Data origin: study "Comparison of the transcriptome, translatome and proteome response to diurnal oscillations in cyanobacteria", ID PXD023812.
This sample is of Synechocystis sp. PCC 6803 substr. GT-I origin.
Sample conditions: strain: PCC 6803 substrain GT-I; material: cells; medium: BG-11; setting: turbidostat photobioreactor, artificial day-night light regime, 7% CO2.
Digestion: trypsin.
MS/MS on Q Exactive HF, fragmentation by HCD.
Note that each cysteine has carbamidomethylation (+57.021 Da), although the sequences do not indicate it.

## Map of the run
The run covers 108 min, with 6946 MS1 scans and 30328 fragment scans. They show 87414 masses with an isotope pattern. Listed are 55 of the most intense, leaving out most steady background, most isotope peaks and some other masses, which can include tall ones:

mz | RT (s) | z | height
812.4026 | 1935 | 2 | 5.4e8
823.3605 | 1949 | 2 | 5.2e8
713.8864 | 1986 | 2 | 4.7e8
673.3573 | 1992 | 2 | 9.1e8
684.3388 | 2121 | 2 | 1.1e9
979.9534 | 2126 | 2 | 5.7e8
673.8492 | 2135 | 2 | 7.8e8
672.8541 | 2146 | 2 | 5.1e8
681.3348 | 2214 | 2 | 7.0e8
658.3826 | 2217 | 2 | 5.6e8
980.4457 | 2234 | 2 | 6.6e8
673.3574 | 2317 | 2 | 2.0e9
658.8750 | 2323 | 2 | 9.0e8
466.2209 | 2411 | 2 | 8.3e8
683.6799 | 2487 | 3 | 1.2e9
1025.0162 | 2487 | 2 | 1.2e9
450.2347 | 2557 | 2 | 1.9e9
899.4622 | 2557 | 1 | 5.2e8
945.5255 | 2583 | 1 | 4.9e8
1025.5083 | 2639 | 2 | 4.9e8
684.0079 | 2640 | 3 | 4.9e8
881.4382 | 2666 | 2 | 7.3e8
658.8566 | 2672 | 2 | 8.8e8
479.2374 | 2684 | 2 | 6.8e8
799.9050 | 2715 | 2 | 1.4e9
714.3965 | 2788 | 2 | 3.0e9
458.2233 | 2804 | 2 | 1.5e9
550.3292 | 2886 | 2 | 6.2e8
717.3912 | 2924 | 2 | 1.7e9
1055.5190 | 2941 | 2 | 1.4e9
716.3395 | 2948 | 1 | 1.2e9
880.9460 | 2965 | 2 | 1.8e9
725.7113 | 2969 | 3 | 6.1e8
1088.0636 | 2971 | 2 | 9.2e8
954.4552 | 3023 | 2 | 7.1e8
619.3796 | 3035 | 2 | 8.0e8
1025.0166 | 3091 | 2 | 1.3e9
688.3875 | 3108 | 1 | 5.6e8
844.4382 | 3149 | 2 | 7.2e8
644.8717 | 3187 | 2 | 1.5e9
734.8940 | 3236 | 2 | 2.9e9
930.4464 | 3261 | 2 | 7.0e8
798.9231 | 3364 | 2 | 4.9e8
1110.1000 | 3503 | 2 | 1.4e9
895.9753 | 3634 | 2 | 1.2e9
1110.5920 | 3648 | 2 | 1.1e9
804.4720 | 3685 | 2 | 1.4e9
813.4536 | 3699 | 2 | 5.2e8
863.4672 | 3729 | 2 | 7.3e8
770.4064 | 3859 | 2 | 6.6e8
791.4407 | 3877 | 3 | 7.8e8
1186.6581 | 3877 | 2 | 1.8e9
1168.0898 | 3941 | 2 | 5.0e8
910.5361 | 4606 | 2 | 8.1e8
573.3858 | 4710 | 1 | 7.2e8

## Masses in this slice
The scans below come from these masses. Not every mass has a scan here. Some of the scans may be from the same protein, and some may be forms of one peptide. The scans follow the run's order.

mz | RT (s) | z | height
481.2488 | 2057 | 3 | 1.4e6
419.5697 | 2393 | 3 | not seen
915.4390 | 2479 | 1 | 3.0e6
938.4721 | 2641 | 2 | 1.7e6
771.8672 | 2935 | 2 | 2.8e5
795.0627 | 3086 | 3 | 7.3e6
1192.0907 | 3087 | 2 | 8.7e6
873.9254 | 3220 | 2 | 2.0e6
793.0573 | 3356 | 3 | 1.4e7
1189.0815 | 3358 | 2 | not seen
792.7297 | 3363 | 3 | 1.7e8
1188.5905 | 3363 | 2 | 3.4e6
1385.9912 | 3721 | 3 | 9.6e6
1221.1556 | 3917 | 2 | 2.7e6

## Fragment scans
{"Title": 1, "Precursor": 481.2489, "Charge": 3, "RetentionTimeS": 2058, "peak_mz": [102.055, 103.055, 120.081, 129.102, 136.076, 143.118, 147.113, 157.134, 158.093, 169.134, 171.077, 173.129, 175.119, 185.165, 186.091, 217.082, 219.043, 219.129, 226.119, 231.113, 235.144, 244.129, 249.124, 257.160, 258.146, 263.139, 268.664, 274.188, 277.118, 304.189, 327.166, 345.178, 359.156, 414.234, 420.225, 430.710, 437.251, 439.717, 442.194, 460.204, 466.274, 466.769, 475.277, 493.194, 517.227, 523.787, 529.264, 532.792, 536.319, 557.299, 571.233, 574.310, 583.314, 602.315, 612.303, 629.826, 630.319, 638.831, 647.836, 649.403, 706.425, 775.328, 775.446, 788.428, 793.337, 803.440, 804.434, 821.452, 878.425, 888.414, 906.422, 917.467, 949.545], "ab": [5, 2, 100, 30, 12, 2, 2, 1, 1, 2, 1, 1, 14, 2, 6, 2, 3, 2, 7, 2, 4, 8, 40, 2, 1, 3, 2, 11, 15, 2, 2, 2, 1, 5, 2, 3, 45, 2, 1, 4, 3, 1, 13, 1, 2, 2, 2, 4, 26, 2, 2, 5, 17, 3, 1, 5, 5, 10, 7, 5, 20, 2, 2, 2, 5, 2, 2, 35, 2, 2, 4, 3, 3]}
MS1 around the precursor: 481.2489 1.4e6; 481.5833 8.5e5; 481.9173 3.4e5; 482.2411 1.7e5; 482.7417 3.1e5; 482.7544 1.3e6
Sequence: FETDKN(+0.98)GLVYVR
Match confidence: confident
Close rivals: none
Protein: DNA-directed RNA polymerase subunit beta (rpoB, P77965)
Peak identities:
| m/z | ion |
|---|---|
| 120.081 | immonium F |
| 437.251 | y3 |
| 249.124 | a2 |
| 821.452 | y7 |
| 536.319 | y4 |
| 706.425 | y6 |
| 583.314 | y10^2 |
| 277.118 | b2 |
| 175.119 | y1 |
| 475.277 | y8^2 |
| 136.076 | immonium Y |
| 274.188 | y2 |
| 638.831 | y11-H2O^2 |
| 244.129 | int. DK |
| 647.836 | y11^2 |
| 574.310 | y10-H2O^2 |
| 102.055 | immonium E |
| 649.403 | y5 |
| 793.337 | b7 |
| 414.234 | int. KN(+0.98)GL |
| 532.792 | y9^2 |
| 906.422 | b8 |
| 235.144 | int. VY-CO |
| 460.204 | int. TDKN(+0.98) |
| 263.139 | int. VY |
| 949.545 | y8 |
| 257.160 | y2-NH3 |
| 219.129 | y3^2 |
| 345.178 | int. TDK |
| 327.166 | int. TDK-H2O |
| 888.414 | b8-H2O |
| 268.664 | y4^2 |
| 217.082 | int. TD |
| 523.787 | y9-H2O^2 |
| 878.425 | a8 |
| 420.225 | y3-NH3 |
| 775.328 | b7-H2O |
| 493.194 | b4 |
| 158.093 | y1-NH3 |
| 466.769 | y8-NH3^2 |
| 359.156 | int. DKN(+0.98) |

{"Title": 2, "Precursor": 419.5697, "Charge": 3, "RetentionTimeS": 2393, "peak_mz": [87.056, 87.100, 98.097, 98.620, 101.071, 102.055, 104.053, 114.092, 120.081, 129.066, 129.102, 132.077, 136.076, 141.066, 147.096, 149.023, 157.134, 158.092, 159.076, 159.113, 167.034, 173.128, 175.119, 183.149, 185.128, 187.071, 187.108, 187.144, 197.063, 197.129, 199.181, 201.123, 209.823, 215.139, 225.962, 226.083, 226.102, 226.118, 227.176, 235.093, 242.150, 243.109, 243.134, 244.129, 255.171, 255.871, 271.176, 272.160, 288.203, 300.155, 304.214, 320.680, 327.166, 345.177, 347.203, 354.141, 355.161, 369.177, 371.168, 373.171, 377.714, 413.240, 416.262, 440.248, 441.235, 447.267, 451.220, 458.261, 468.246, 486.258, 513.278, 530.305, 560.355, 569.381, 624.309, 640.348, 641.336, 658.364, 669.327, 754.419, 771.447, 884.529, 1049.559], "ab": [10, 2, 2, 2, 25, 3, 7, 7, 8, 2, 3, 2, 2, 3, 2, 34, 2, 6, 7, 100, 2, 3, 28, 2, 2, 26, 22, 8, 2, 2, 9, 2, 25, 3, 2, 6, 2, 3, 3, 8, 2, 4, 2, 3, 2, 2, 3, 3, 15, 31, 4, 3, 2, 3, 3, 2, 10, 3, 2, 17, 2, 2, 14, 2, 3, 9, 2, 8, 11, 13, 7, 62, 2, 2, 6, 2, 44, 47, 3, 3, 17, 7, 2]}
Sequence: SVGELLQNQIR
Match confidence: confident
Close rivals: none
Protein: DNA-directed RNA polymerase subunit beta (rpoB, P77965)
Peak identities:
| m/z | ion |
|---|---|
| 159.113 | a2 |
| 530.305 | y4 |
| 658.364 | y5 |
| 641.336 | y5-NH3 |
| 300.155 | int. GEL |
| 175.119 | y1 |
| 187.071 | int. GE |
| 101.071 | immonium Q |
| 187.108 | b2 |
| 771.447 | y6 |
| 373.171 | b4 |
| 288.203 | y2 |
| 416.262 | y3 |
| 486.258 | b5 |
| 468.246 | b5-H2O |
| 87.056 | immonium N |
| 355.161 | b4-H2O |
| 199.181 | int. LL-CO |
| 458.261 | a5 |
| 513.278 | y4-NH3 |
| 159.076 | int. GE-CO |
| 884.529 | y7 |
| 158.092 | y1-NH3 |
| 243.109 | int. QN |
| 227.176 | int. LL |
| 226.118 | b3-H2O |
| 754.419 | y6-NH3 |
| 244.129 | b3 |
| 271.176 | y2-NH3 |
| 345.177 | a4 |
| 215.139 | int. EL-CO |
| 102.055 | immonium E |
| 243.134 | int. EL |
| 242.150 | int. LQ |
| 377.714 | y6-NH3^2 |
| 413.240 | int. GELL |
| 371.168 | int. QNQ |

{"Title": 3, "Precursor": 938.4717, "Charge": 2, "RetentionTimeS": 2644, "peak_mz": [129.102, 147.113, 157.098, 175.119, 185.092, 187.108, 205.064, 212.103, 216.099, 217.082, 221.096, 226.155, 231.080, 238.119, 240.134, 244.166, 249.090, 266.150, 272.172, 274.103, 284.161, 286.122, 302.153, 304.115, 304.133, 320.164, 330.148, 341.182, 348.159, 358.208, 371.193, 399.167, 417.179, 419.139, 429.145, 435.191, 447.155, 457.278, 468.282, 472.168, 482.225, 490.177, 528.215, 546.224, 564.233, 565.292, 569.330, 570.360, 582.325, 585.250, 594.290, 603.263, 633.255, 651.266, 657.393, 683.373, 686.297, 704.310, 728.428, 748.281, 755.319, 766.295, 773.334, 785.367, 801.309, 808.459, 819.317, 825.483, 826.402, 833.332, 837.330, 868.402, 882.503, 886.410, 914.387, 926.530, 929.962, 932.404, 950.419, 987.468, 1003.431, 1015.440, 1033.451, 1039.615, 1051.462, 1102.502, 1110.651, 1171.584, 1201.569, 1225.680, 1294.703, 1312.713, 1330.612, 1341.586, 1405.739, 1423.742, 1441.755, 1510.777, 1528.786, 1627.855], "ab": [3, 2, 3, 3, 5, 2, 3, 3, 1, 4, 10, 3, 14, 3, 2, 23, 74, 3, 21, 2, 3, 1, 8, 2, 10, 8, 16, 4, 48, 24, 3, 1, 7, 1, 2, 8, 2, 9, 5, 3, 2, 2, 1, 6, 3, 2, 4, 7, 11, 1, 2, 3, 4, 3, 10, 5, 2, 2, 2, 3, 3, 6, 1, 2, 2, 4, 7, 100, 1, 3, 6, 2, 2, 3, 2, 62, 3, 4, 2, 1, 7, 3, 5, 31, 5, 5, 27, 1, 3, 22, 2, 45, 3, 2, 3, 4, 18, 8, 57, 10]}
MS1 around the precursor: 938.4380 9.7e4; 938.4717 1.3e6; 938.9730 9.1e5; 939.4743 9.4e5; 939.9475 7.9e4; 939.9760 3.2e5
Sequence: M(+15.99)TVSESDALTPASLVNPK
Match confidence: confident
Close rivals: none
Protein: DNA-directed RNA polymerase subunit beta (rpoB, P77965)
Peak identities:
| m/z | ion |
|---|---|
| 825.483 | y8 |
| 249.090 | b2 |
| 926.530 | y9 |
| 1528.786 | y15 |
| 348.159 | b3 |
| 1312.713 | y13 |
| 1039.615 | y10 |
| 1110.651 | y11 |
| 358.208 | y3 |
| 244.166 | y2 |
| 1225.680 | y12 |
| 1441.755 | y14 |
| 330.148 | b3-H2O |
| 231.080 | b2-H2O |
| 582.325 | int. PASLVN |
| 221.096 | a2 |
| 657.393 | y6 |
| 1627.855 | y16 |
| 457.278 | y4 |
| 1510.777 | y15-H2O |
| 320.164 | a3 |
| 435.191 | b4 |
| 819.317 | b8-H2O |
| 570.360 | y5 |
| 417.179 | b4-H2O |
| 546.224 | b5-H2O |
| 837.330 | b8 |
| 766.295 | b7 |
| 185.092 | b2-CH4SO |
| 468.282 | int. PASLV |
| 1051.462 | b10 |
| 1033.451 | b10-H2O |
| 217.082 | int. SE |
| 1423.742 | y14-H2O |
| 341.182 | y3-NH3 |
| 932.404 | b9-H2O |
| 808.459 | y8-NH3 |
| 633.255 | b6-H2O |
| 651.266 | b6 |
| 564.233 | b5 |
| 284.161 | b3-CH4SO |
| 371.193 | b4-CH4SO |
| 212.103 | int. NP |
| 886.410 | b9-CH4SO |
| 129.102 | y1-H2O |
| 748.281 | b7-H2O |
| 929.962 | prec-NH3^2 |
| 226.155 | y2-H2O |
| 304.115 | int. SES |
| 728.428 | y7 |
| 950.419 | b9 |
| 274.103 | int. SDA |
| 1294.703 | y13-H2O |
| 187.108 | int. VS |
| 147.113 | y1 |
| 773.334 | b8-CH4SO |
| 419.139 | int. SESD |
| 987.468 | b10-CH4SO |

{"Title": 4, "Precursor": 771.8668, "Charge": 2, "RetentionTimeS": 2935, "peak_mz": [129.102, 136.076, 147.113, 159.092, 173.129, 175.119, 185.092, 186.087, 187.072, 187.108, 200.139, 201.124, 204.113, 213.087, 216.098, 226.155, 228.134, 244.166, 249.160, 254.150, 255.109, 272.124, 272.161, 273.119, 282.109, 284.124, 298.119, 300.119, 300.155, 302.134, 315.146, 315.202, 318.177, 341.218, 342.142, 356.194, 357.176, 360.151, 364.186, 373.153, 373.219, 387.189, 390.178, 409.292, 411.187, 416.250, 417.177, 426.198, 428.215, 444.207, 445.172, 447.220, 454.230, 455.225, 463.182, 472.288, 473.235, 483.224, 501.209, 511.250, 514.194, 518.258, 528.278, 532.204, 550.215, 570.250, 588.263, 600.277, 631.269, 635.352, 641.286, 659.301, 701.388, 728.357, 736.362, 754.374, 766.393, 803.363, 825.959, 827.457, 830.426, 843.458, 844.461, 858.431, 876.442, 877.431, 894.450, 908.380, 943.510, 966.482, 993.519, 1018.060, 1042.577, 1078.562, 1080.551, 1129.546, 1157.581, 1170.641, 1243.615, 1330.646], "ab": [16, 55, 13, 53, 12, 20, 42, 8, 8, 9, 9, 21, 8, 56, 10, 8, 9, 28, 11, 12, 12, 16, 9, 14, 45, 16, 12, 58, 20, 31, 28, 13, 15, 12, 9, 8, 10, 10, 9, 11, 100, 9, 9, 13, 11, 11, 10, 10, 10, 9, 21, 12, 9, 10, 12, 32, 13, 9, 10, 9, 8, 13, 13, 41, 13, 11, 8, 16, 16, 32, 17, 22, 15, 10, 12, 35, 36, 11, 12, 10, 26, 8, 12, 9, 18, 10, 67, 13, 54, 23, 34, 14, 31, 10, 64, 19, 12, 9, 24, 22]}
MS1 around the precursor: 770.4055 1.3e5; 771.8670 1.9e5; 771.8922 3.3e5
Sequence: (+26.02)-DASYSVQMYVPTR
Match confidence: fairly confident
Close rivals: none
Protein: DNA-directed RNA polymerase subunit beta (rpoB, P77965)
Peak identities:
| m/z | ion |
|---|---|
| 373.219 | y3 |
| 894.450 | y7 |
| 1080.551 | y9 |
| 300.119 | b3 |
| 213.087 | b2 |
| 136.076 | immonium Y |
| 282.109 | b3-H2O |
| 185.092 | a2 |
| 532.204 | b5-H2O |
| 766.393 | y6 |
| 993.519 | y8 |
| 635.352 | y5 |
| 472.288 | y4 |
| 1243.615 | y10 |
| 1330.646 | y11 |
| 445.172 | b4-H2O |
| 175.119 | y1 |
| 876.442 | y7-H2O |
| 631.269 | b6-H2O |
| 272.124 | a3 |
| 550.215 | b5 |
| 908.380 | b8 |
| 463.182 | b4 |
| 877.431 | y7-NH3 |
| 228.134 | int. VQ |
| 187.108 | int. SV |
| 200.139 | int. VQ-CO |
| 356.194 | y3-NH3 |

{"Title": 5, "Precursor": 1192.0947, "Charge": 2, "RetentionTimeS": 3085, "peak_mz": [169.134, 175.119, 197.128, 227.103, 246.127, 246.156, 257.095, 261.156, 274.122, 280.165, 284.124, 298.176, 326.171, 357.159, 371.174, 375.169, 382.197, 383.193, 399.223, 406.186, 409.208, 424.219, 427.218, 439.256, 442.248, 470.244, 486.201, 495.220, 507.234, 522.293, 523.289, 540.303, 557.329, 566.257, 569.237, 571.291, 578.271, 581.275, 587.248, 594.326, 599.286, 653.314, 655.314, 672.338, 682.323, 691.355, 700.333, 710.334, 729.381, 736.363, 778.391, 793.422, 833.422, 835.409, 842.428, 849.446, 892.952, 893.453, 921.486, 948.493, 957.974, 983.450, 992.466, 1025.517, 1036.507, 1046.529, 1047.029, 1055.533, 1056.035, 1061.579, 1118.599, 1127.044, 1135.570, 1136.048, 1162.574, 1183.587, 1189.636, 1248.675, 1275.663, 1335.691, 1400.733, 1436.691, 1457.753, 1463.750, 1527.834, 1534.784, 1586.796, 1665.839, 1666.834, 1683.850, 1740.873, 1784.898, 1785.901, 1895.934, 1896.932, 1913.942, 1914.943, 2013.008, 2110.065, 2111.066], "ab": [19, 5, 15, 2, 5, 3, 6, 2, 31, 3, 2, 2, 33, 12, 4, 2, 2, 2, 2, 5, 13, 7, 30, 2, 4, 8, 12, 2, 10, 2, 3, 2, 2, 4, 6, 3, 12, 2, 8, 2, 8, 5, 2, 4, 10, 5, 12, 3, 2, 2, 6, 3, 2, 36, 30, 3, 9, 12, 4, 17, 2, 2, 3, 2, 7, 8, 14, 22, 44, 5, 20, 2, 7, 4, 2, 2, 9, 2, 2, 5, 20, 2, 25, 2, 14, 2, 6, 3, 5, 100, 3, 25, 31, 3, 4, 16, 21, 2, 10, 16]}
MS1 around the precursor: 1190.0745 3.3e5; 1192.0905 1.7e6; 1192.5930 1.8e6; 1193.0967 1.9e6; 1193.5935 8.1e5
Sequence: ICPVETPEGPNAGLIGSLATCAR
Match confidence: confident
Close rivals: none
Protein: DNA-directed RNA polymerase subunit beta (rpoB, P77965)
Peak identities:
| m/z | ion |
|---|---|
| 1683.850 | y17 |
| 1056.035 | y21^2+i |
| 835.409 | y8 |
| 326.171 | int. PVE |
| 1785.901 | y18+i |
| 274.122 | b2 |
| 427.218 | int. PVET |
| 842.428 | y17^2 |
| 1784.898 | y18 |
| 1457.753 | y15 |
| 1055.533 | y21^2 |
| 1914.943 | y19+i |
| 1118.599 | y11 |
| 1400.733 | y14 |
| 169.134 | int. PV-CO |
| 948.493 | y9 |
| 1913.942 | y19 |
| 2111.066 | y21+i |
| 197.128 | int. PV |
| 1047.029 | y21-NH3^2 |
| 486.201 | int. CPVE |
| 700.333 | b6 |
| 893.453 | y18^2+i |
| 578.271 | y5 |
| 357.159 | int. CPV |
| 2110.065 | y21 |
| 682.323 | b6-H2O |
| 507.234 | y4 |
| 892.952 | y18^2 |
| 1189.636 | y12 |
| 599.286 | b5 |
| 470.244 | b4 |
| 1046.529 | y21-H2O^2 |
| 1586.796 | y16 |
| 778.391 | y7 |
| 406.186 | y3 |
| 691.355 | y6 |
| 246.127 | a2 |
| 653.314 | int. PVETPE |
| 175.119 | y1 |
| 1666.834 | y17-NH3 |
| 1061.579 | y10 |
| 672.338 | a6 |
| 566.257 | int. PEGPNA |
| 1896.932 | y19-H2O+i |
| 371.174 | b3 |
| 442.248 | a4 |
| 246.156 | y2 |
| 571.291 | a5 |
| 1665.839 | y17-H2O |
| 1895.934 | y19-H2O |
| 833.422 | y17-H2O^2 |
| 1127.044 | y22-NH3^2 |
| 581.275 | b5-H2O |
| 983.450 | b9 |
| 2013.008 | y20 |
| 1183.587 | prec-NH3^2 |
| 284.124 | int. PEG |
| 729.381 | y15^2 |
| 495.220 | int. PEGPN |
| 227.103 | int. PE |

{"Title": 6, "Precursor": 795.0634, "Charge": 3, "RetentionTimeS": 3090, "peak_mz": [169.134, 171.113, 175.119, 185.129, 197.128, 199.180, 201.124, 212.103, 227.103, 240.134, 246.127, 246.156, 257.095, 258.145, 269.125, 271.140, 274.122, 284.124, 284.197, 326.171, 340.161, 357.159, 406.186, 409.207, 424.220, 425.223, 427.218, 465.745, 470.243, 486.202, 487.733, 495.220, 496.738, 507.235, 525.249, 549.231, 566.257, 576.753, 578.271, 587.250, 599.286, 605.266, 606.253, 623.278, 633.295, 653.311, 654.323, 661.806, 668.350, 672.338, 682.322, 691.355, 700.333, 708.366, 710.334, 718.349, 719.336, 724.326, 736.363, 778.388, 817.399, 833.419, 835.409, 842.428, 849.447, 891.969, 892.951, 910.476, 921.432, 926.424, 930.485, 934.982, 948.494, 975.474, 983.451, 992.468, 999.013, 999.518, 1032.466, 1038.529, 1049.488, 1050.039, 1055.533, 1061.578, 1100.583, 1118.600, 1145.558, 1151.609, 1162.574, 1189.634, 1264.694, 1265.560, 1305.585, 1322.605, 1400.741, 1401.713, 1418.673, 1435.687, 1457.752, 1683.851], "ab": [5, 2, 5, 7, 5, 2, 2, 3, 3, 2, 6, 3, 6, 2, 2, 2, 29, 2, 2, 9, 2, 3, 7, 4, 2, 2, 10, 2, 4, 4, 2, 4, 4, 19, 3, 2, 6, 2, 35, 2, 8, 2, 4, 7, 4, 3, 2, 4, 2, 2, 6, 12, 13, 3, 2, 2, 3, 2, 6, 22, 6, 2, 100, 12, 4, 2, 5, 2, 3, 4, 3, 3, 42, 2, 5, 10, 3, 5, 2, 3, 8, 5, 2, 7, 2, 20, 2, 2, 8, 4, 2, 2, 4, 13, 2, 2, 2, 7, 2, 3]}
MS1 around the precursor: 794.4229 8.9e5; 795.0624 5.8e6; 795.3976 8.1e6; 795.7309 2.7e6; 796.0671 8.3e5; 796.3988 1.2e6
Same neutral mass as scan 5, in a different charge state and at about the same time. The peaks in common include scan 5's y11, y12, y14, y15, y17, y17^2, y18^2 and y21^2.
Sequence: ICPVETPEGPNAGLIGSLATCAR
Match confidence: confident
Close rivals: none
Protein: DNA-directed RNA polymerase subunit beta (rpoB, P77965)
Peak identities:
| m/z | ion |
|---|---|
| 835.409 | y8 |
| 948.494 | y9 |
| 578.271 | y5 |
| 274.122 | b2 |
| 778.388 | y7 |
| 1118.600 | y11 |
| 507.235 | y4 |
| 1322.605 | b13 |
| 700.333 | b6 |
| 842.428 | y17^2 |
| 691.355 | y6 |
| 427.218 | int. PVET |
| 326.171 | int. PVE |
| 599.286 | b5 |
| 1435.687 | b14 |
| 406.186 | y3 |
| 185.129 | int. LA |
| 1061.578 | y10 |
| 817.399 | y8-H2O |
| 682.322 | b6-H2O |
| 566.257 | int. PEGPNA |
| 246.127 | a2 |
| 169.134 | int. PV-CO |
| 197.128 | int. PV |
| 892.951 | y18^2 |
| 175.119 | y1 |
| 983.451 | b9 |
| 409.207 | y8-H2O^2 |
| 470.243 | b4 |
| 1189.634 | y12 |
| 495.220 | int. PEGPN |
| 486.202 | int. CPVE |
| 1305.585 | b13-NH3 |
| 926.424 | b8 |
| 653.311 | int. PVETPE |
| 246.156 | y2 |
| 1683.851 | y17 |
| 357.159 | int. CPV |
| 227.103 | int. PE |
| 930.485 | y9-H2O |
| 212.103 | int. PN |
| 240.134 | int. IGS-H2O |
| 833.419 | y17-H2O^2 |
| 1055.533 | y21^2 |
| 1418.673 | b14-NH3 |
| 340.161 | int. GPNA |
| 171.113 | int. GL |
| 1400.741 | y14 |
| 672.338 | a6 |
| 1457.752 | y15 |
| 1100.583 | y11-H2O |
| 284.124 | int. PEG |
| 201.124 | int. SL |
| 258.145 | int. IGS |
| 284.197 | int. GLI |
| 269.125 | int. GPN |
| 465.745 | y9-H2O^2 |

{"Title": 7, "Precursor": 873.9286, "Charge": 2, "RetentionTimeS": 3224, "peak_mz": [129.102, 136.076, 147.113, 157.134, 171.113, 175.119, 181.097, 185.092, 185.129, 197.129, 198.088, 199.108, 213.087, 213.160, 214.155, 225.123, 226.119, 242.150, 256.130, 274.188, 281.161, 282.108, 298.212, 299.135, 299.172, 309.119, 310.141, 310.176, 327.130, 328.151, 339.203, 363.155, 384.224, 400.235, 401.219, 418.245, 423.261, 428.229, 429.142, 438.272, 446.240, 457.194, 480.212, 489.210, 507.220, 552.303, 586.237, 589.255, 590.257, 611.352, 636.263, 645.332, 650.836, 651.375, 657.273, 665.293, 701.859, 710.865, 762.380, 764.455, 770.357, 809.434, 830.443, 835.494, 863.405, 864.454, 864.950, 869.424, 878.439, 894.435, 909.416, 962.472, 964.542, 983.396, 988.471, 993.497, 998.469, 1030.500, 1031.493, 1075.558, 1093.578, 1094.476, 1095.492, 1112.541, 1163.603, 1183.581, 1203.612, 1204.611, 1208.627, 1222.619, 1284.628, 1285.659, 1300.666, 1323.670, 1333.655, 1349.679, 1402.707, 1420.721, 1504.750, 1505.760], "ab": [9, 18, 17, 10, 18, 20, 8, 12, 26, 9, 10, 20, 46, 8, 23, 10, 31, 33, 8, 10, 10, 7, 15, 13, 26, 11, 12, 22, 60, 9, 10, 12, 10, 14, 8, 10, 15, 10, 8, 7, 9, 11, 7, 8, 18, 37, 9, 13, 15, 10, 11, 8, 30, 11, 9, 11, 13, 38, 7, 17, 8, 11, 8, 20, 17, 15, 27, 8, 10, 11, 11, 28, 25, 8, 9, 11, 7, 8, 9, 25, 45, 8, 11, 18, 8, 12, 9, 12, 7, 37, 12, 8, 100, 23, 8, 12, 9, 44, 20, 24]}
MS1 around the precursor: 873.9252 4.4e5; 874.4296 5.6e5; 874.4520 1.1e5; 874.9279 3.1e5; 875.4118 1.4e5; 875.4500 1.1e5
Sequence: (+26.02)-EGNPTEEEALVELYK
Match confidence: fairly confident
Close rivals: none
Protein: DNA-directed RNA polymerase subunit beta (rpoB, P77965)
Peak identities:
| m/z | ion |
|---|---|
| 327.130 | b3 |
| 213.087 | b2 |
| 1093.578 | y9 |
| 1420.721 | y12 |
| 710.865 | y12^2 |
| 1222.619 | y10 |
| 552.303 | y4 |
| 1075.558 | y9-H2O |
| 964.542 | y8 |
| 1323.670 | y11 |
| 310.176 | y2 |
| 835.494 | y7 |
| 136.076 | immonium Y |
| 507.220 | b5-H2O |
| 764.455 | y6 |
| 147.113 | y1 |
| 423.261 | y3 |
| 701.859 | y12-H2O^2 |
| 299.135 | a3 |
| 185.092 | a2 |
| 1204.611 | y10-H2O |
| 310.141 | int. PTE-H2O |
| 636.263 | b6-H2O |
| 651.375 | y5 |
| 309.119 | b3-H2O |
| 457.194 | int. PTEE |
| 328.151 | int. PTE |
| 1402.707 | y12-H2O |
| 129.102 | y1-H2O |
| 657.273 | int. PTEEEA |
| 586.237 | int. PTEEE |
| 983.396 | b9 |

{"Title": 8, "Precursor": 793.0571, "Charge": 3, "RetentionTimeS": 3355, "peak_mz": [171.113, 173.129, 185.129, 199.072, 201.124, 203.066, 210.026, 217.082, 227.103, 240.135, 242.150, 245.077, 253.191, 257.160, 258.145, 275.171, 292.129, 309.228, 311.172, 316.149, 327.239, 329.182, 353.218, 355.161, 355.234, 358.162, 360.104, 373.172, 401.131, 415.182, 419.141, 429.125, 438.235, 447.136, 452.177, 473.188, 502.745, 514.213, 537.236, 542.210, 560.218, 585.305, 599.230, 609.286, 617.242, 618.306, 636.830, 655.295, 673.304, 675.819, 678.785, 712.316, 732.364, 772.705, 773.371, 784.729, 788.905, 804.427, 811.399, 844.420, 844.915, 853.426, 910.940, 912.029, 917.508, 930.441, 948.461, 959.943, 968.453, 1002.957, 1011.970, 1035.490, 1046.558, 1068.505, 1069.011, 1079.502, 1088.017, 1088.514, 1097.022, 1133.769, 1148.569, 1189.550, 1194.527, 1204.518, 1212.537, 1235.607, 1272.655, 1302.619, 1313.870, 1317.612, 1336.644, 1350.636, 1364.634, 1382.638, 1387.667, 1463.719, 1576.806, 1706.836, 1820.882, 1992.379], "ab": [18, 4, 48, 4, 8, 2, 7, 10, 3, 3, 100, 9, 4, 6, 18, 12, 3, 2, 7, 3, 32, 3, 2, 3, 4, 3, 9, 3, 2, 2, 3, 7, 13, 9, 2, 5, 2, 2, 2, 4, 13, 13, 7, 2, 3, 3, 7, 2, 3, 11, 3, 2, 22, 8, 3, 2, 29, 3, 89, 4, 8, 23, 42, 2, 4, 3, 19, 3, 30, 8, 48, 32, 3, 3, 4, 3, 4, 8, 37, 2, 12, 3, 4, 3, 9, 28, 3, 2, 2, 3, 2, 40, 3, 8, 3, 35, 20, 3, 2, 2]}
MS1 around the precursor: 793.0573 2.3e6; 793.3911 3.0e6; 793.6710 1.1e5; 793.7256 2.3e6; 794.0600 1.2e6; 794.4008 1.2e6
Sequence: AIGLSDN(+0.98)EILDSLSHPEFYQK
Match confidence: confident
Close rivals: none
Protein: DNA-directed RNA polymerase subunit beta (rpoB, P77965)
Peak identities:
| m/z | ion |
|---|---|
| 242.150 | b3 |
| 811.399 | y6 |
| 185.129 | b2 |
| 1011.970 | y17^2 |
| 910.940 | y15^2 |
| 1350.636 | y11 |
| 1097.022 | y19^2 |
| 1463.719 | y12 |
| 327.239 | a4 |
| 1035.490 | y8 |
| 968.453 | y16^2 |
| 788.905 | y13^2 |
| 1235.607 | y10 |
| 853.426 | y14^2 |
| 732.364 | y12^2 |
| 1576.806 | y13 |
| 948.461 | y7 |
| 171.113 | int. IG |
| 258.145 | y2-NH3 |
| 585.305 | y4 |
| 438.235 | y3 |
| 1148.569 | y9 |
| 275.171 | y2 |
| 675.819 | y11^2 |
| 217.082 | int. N(+0.98)E-CO |
| 447.136 | int. SDN(+0.98)E |
| 245.077 | int. N(+0.98)E |
| 360.104 | int. DN(+0.98)E |
| 1088.514 | y19-NH3^2 |
| 201.124 | int. LS |
| 1002.957 | y17-H2O^2 |
| 844.915 | y14-NH3^2 |
| 257.160 | y2-H2O |
| 473.188 | int. DN(+0.98)EI |
| 355.234 | b4 |
| 173.129 | int. LS-CO |
| 1088.017 | y19-H2O^2 |
| 844.420 | y14-H2O^2 |
| 1069.011 | y18^2+i |
| 930.441 | y7-H2O |
| 292.129 | int. YQ |
| 316.149 | int. LSD |
| 358.162 | int. N(+0.98)EI |
| 959.943 | y16-NH3^2 |
| 373.172 | int. GLSD |
| 227.103 | int. PE |
| 618.306 | y10^2 |
| 1068.505 | y18^2 |
| 1820.882 | y15 |
| 655.295 | b7-NH3 |
| 203.066 | int. SD |
| 537.236 | int. PEFY |

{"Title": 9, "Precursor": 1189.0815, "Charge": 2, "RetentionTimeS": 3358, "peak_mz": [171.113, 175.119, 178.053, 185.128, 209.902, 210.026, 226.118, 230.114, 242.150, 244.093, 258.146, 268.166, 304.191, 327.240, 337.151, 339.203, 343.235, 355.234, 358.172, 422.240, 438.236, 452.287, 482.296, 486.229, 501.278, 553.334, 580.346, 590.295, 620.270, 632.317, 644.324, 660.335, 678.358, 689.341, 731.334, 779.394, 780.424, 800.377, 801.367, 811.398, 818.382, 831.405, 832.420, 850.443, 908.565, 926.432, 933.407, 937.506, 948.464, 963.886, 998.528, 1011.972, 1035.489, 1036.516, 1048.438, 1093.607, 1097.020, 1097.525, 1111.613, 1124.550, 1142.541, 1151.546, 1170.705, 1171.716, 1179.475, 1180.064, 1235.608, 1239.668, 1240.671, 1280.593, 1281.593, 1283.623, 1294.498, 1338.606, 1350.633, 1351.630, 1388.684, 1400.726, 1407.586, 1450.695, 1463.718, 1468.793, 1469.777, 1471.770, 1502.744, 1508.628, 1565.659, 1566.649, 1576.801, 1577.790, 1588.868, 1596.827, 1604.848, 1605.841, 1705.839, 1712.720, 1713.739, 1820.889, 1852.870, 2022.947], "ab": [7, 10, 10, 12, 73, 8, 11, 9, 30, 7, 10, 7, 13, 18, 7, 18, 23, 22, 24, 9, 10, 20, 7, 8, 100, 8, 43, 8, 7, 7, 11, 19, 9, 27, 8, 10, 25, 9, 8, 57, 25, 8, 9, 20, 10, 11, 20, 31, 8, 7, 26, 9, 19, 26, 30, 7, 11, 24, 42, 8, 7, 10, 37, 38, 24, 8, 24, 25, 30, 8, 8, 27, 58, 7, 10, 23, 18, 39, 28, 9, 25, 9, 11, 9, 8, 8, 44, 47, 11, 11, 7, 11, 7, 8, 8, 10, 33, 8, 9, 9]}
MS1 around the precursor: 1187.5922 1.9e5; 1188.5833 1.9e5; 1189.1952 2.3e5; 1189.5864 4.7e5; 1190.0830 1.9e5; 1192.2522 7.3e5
The same neutral mass as scan 8, in a different charge state and at about the same time. Recurring here: scan 8's y8, y10, y11, y12, y13, y15, y17^2 and y19^2.
Sequence: AIGLSDN(+0.98)EILDSLSHPEFYQK
Match confidence: fairly confident
Close rivals: none
Protein: DNA-directed RNA polymerase subunit beta (rpoB, P77965)
Peak identities:
| m/z | ion |
|---|---|
| 811.398 | y6 |
| 242.150 | b3 |
| 1463.718 | y12 |
| 1097.525 | y19^2+i |
| 1235.608 | y10 |
| 355.234 | b4 |
| 1035.489 | y8 |
| 327.240 | a4 |
| 185.128 | b2 |
| 1097.020 | y19^2 |
| 1576.801 | y13 |
| 1350.633 | y11 |
| 258.146 | y2-NH3 |
| 438.236 | y3 |
| 2022.947 | y17 |
| 832.420 | b16^2 |
| 1011.972 | y17^2 |
| 1124.550 | b11-H2O |
| 801.367 | b8 |
| 1180.064 | prec-H2O^2 |
| 1820.889 | y15 |
| 1705.839 | y14 |
| 948.464 | y7 |

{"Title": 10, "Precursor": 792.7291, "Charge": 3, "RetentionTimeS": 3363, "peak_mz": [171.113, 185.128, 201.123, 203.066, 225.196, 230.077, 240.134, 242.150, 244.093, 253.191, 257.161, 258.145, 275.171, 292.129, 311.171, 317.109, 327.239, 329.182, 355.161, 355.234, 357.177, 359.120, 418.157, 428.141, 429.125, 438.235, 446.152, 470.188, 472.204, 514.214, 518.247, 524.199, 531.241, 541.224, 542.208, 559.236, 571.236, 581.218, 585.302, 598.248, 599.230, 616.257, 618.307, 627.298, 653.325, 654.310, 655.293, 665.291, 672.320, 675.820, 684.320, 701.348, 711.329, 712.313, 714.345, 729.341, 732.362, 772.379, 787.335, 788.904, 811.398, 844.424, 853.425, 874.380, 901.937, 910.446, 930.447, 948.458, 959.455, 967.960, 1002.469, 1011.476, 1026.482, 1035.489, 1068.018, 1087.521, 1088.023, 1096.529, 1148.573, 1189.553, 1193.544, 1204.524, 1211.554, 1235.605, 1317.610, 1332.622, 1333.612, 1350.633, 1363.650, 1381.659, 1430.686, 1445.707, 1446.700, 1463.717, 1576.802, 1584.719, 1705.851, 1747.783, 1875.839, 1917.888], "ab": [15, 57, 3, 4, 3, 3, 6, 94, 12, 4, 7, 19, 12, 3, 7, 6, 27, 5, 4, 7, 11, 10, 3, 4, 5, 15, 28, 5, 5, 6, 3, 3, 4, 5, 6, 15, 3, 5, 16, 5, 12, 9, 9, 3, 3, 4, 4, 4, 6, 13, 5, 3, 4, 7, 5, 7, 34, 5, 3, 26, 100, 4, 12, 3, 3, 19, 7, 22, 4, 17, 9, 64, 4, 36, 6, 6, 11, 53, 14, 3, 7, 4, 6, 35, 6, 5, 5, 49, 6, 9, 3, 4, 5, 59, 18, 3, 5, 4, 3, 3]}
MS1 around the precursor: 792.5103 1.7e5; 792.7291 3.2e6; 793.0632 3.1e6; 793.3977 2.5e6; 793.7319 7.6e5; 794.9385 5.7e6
Compared with scan 9, this peptide measures about 0.98 Da lighter. Recurring here: that scan's y6, y7, y8, y10, y11, y12, y13 and y14. Shifted by that mass, divided by the ion's charge: scan 9's y17^2 to 1011.476, y19^2 to 1096.529.
Sequence: AIGLSDNEILDSLSHPEFYQK
Match confidence: confident
Close rivals: none
Protein: DNA-directed RNA polymerase subunit beta (rpoB, P77965)
Peak identities:
| m/z | ion |
|---|---|
| 811.398 | y6 |
| 242.150 | b3 |
| 1011.476 | y17^2 |
| 1463.717 | y12 |
| 185.128 | b2 |
| 1096.529 | y19^2 |
| 1350.633 | y11 |
| 1035.489 | y8 |
| 1235.605 | y10 |
| 732.362 | y12^2 |
| 446.152 | int. SDNE |
| 327.239 | a4 |
| 788.904 | y13^2 |
| 948.458 | y7 |
| 910.446 | y15^2 |
| 258.145 | y2-NH3 |
| 1576.802 | y13 |
| 967.960 | y16^2 |
| 585.302 | y4 |
| 171.113 | int. IG |
| 438.235 | y3 |
| 1148.573 | y9 |
| 675.820 | y11^2 |
| 275.171 | y2 |
| 244.093 | int. NE |
| 853.425 | y14^2 |
| 1088.023 | y19-NH3^2 |
| 357.177 | int. NEI |
| 359.120 | int. DNE |
| 618.307 | y10^2 |
| 1002.469 | y17-H2O^2 |
| 930.447 | y7-H2O |
| 257.161 | y2-H2O |
| 355.234 | b4 |
| 1087.521 | y19-H2O^2 |
| 1068.018 | y18^2 |
| 317.109 | int. SDN |
| 472.204 | int. DNEI |
| 1446.700 | y12-NH3 |
| 1333.612 | y11-NH3 |
| 714.345 | y5 |
| 1332.622 | y11-H2O |
| 1705.851 | y14 |
| 1445.707 | y12-H2O |
| 665.291 | int. PEFYQ |
| 959.455 | y16-NH3^2 |
| 654.310 | b7-NH3 |
| 844.424 | y14-H2O^2 |
| 203.066 | int. SD |
| 653.325 | b7-H2O |
| 230.077 | int. DN |
| 901.937 | y15-NH3^2 |
| 1917.888 | y16-NH3 |
| 201.123 | int. LS |
| 518.247 | y8^2 |
| 292.129 | int. YQ |

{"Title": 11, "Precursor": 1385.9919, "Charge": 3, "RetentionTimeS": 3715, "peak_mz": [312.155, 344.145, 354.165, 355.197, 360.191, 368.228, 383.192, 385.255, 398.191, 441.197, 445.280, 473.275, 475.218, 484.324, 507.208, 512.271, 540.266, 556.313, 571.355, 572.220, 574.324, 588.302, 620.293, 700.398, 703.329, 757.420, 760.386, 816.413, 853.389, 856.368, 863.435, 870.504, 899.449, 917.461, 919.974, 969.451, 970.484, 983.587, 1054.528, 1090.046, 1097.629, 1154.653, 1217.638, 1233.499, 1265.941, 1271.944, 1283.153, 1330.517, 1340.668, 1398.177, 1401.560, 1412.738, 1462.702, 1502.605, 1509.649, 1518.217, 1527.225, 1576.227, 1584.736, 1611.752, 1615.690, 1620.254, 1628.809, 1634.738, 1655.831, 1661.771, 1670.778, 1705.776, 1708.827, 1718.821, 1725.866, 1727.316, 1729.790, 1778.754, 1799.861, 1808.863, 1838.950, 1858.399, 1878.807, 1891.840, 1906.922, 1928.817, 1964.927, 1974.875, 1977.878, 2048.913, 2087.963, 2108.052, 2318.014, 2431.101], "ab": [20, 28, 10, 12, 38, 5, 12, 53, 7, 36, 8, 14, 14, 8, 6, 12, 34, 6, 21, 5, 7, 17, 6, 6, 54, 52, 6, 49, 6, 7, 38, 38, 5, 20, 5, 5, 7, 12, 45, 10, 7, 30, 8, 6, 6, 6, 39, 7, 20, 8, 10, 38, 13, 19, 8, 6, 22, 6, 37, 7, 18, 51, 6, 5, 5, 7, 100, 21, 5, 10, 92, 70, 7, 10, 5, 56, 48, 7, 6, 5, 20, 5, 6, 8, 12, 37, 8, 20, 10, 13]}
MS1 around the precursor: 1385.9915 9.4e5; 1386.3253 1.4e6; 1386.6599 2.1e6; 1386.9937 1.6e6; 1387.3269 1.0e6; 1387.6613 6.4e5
Sequence: DLDPVYLTADEEDDMRVAPGDIPTDEEGNIIGESVPIR
Match confidence: confident
Close rivals: none
Protein: DNA-directed RNA polymerase subunit beta (rpoB, P77965)
Peak identities:
| m/z | ion |
|---|---|
| 1670.778 | y31^2 |
| 1725.866 | y16 |
| 1727.316 | y32^2 |
| 1808.863 | y33^2 |
| 703.329 | b6 |
| 385.255 | y3 |
| 757.420 | y7 |
| 1620.254 | y30^2 |
| 816.413 | b7 |
| 1838.950 | y17 |
| 1054.528 | y20^2 |
| 1283.153 | y24^2 |
| 360.191 | int. PVY |
| 1412.738 | y13 |
| 863.435 | y16^2 |
| 870.504 | y8 |
| 2048.913 | b18 |
| 1584.736 | y29^2 |
| 441.197 | b4 |
| 540.266 | b5 |
| 1154.653 | y11 |
| 344.145 | b3 |
| 1527.225 | y28^2 |
| 571.355 | y5 |
| 1340.668 | y25^2 |
| 312.155 | int. DPV |
| 1906.922 | y35^2 |
| 917.461 | b8 |
| 2108.052 | y20 |
| 473.275 | int. PVYL |
| 475.218 | int. DPVY |
| 1462.702 | y27^2 |
| 2431.101 | b22 |
| 383.192 | int. PGDI |
| 512.271 | a5 |
| 1977.878 | b17 |
| 983.587 | y9 |
| 1718.821 | y32-NH3^2 |
| 2318.014 | b21 |
| 1090.046 | y21^2 |
| 1398.177 | y26^2 |
| 484.324 | y4 |
| 1217.638 | y23^2 |
| 574.324 | int. PVYLT |
| 970.484 | b9-H2O |
| 1611.752 | y30-NH3^2 |
| 1097.629 | y10 |
| 1661.771 | y31-H2O^2 |
| 1858.399 | y34^2 |
| 700.398 | y6 |
| 1628.809 | y15 |
| 1878.807 | b16 |
| 1518.217 | y28-H2O^2 |
| 1576.227 | y29-NH3^2 |
| 919.974 | y17^2 |
| 1799.861 | y33-H2O^2 |
| 1708.827 | y16-NH3 |
| 572.220 | int. PTDEE |
| 368.228 | y3-NH3 |
| 899.449 | b8-H2O |
| 1634.738 | b30-H2O^2 |

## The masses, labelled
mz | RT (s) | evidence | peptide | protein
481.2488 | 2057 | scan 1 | FETDKN(+0.98)GLVYVR | rpoB
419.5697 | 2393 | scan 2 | SVGELLQNQIR | rpoB
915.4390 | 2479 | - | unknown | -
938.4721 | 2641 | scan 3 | M(+15.99)TVSESDALTPASLVNPK | rpoB
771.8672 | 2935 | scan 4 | (+26.02)-DASYSVQMYVPTR | rpoB
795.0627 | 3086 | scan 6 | ICPVETPEGPNAGLIGSLATCAR | rpoB
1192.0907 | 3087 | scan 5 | ICPVETPEGPNAGLIGSLATCAR | rpoB
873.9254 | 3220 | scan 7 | (+26.02)-EGNPTEEEALVELYK | rpoB
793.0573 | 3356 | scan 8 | AIGLSDN(+0.98)EILDSLSHPEFYQK | rpoB
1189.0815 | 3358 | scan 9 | AIGLSDN(+0.98)EILDSLSHPEFYQK | rpoB
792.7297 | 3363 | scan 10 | AIGLSDNEILDSLSHPEFYQK | rpoB
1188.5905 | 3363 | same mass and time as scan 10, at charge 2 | AIGLSDNEILDSLSHPEFYQK | rpoB
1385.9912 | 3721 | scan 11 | DLDPVYLTADEEDDMRVAPGDIPTDEEGNIIGESVPIR | rpoB
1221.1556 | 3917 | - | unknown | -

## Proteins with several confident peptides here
- Scans 1, 2, 3, 4, 5, 6, 7, 8, 9, 10 and 11: 8 peptides of DNA-directed RNA polymerase subunit beta (rpoB, P77965). These scans cover residues 70-82, 157-168, 183-203, 208-222, 309-319, 333-350, 412-434 and 456-493 of its 1102 residues.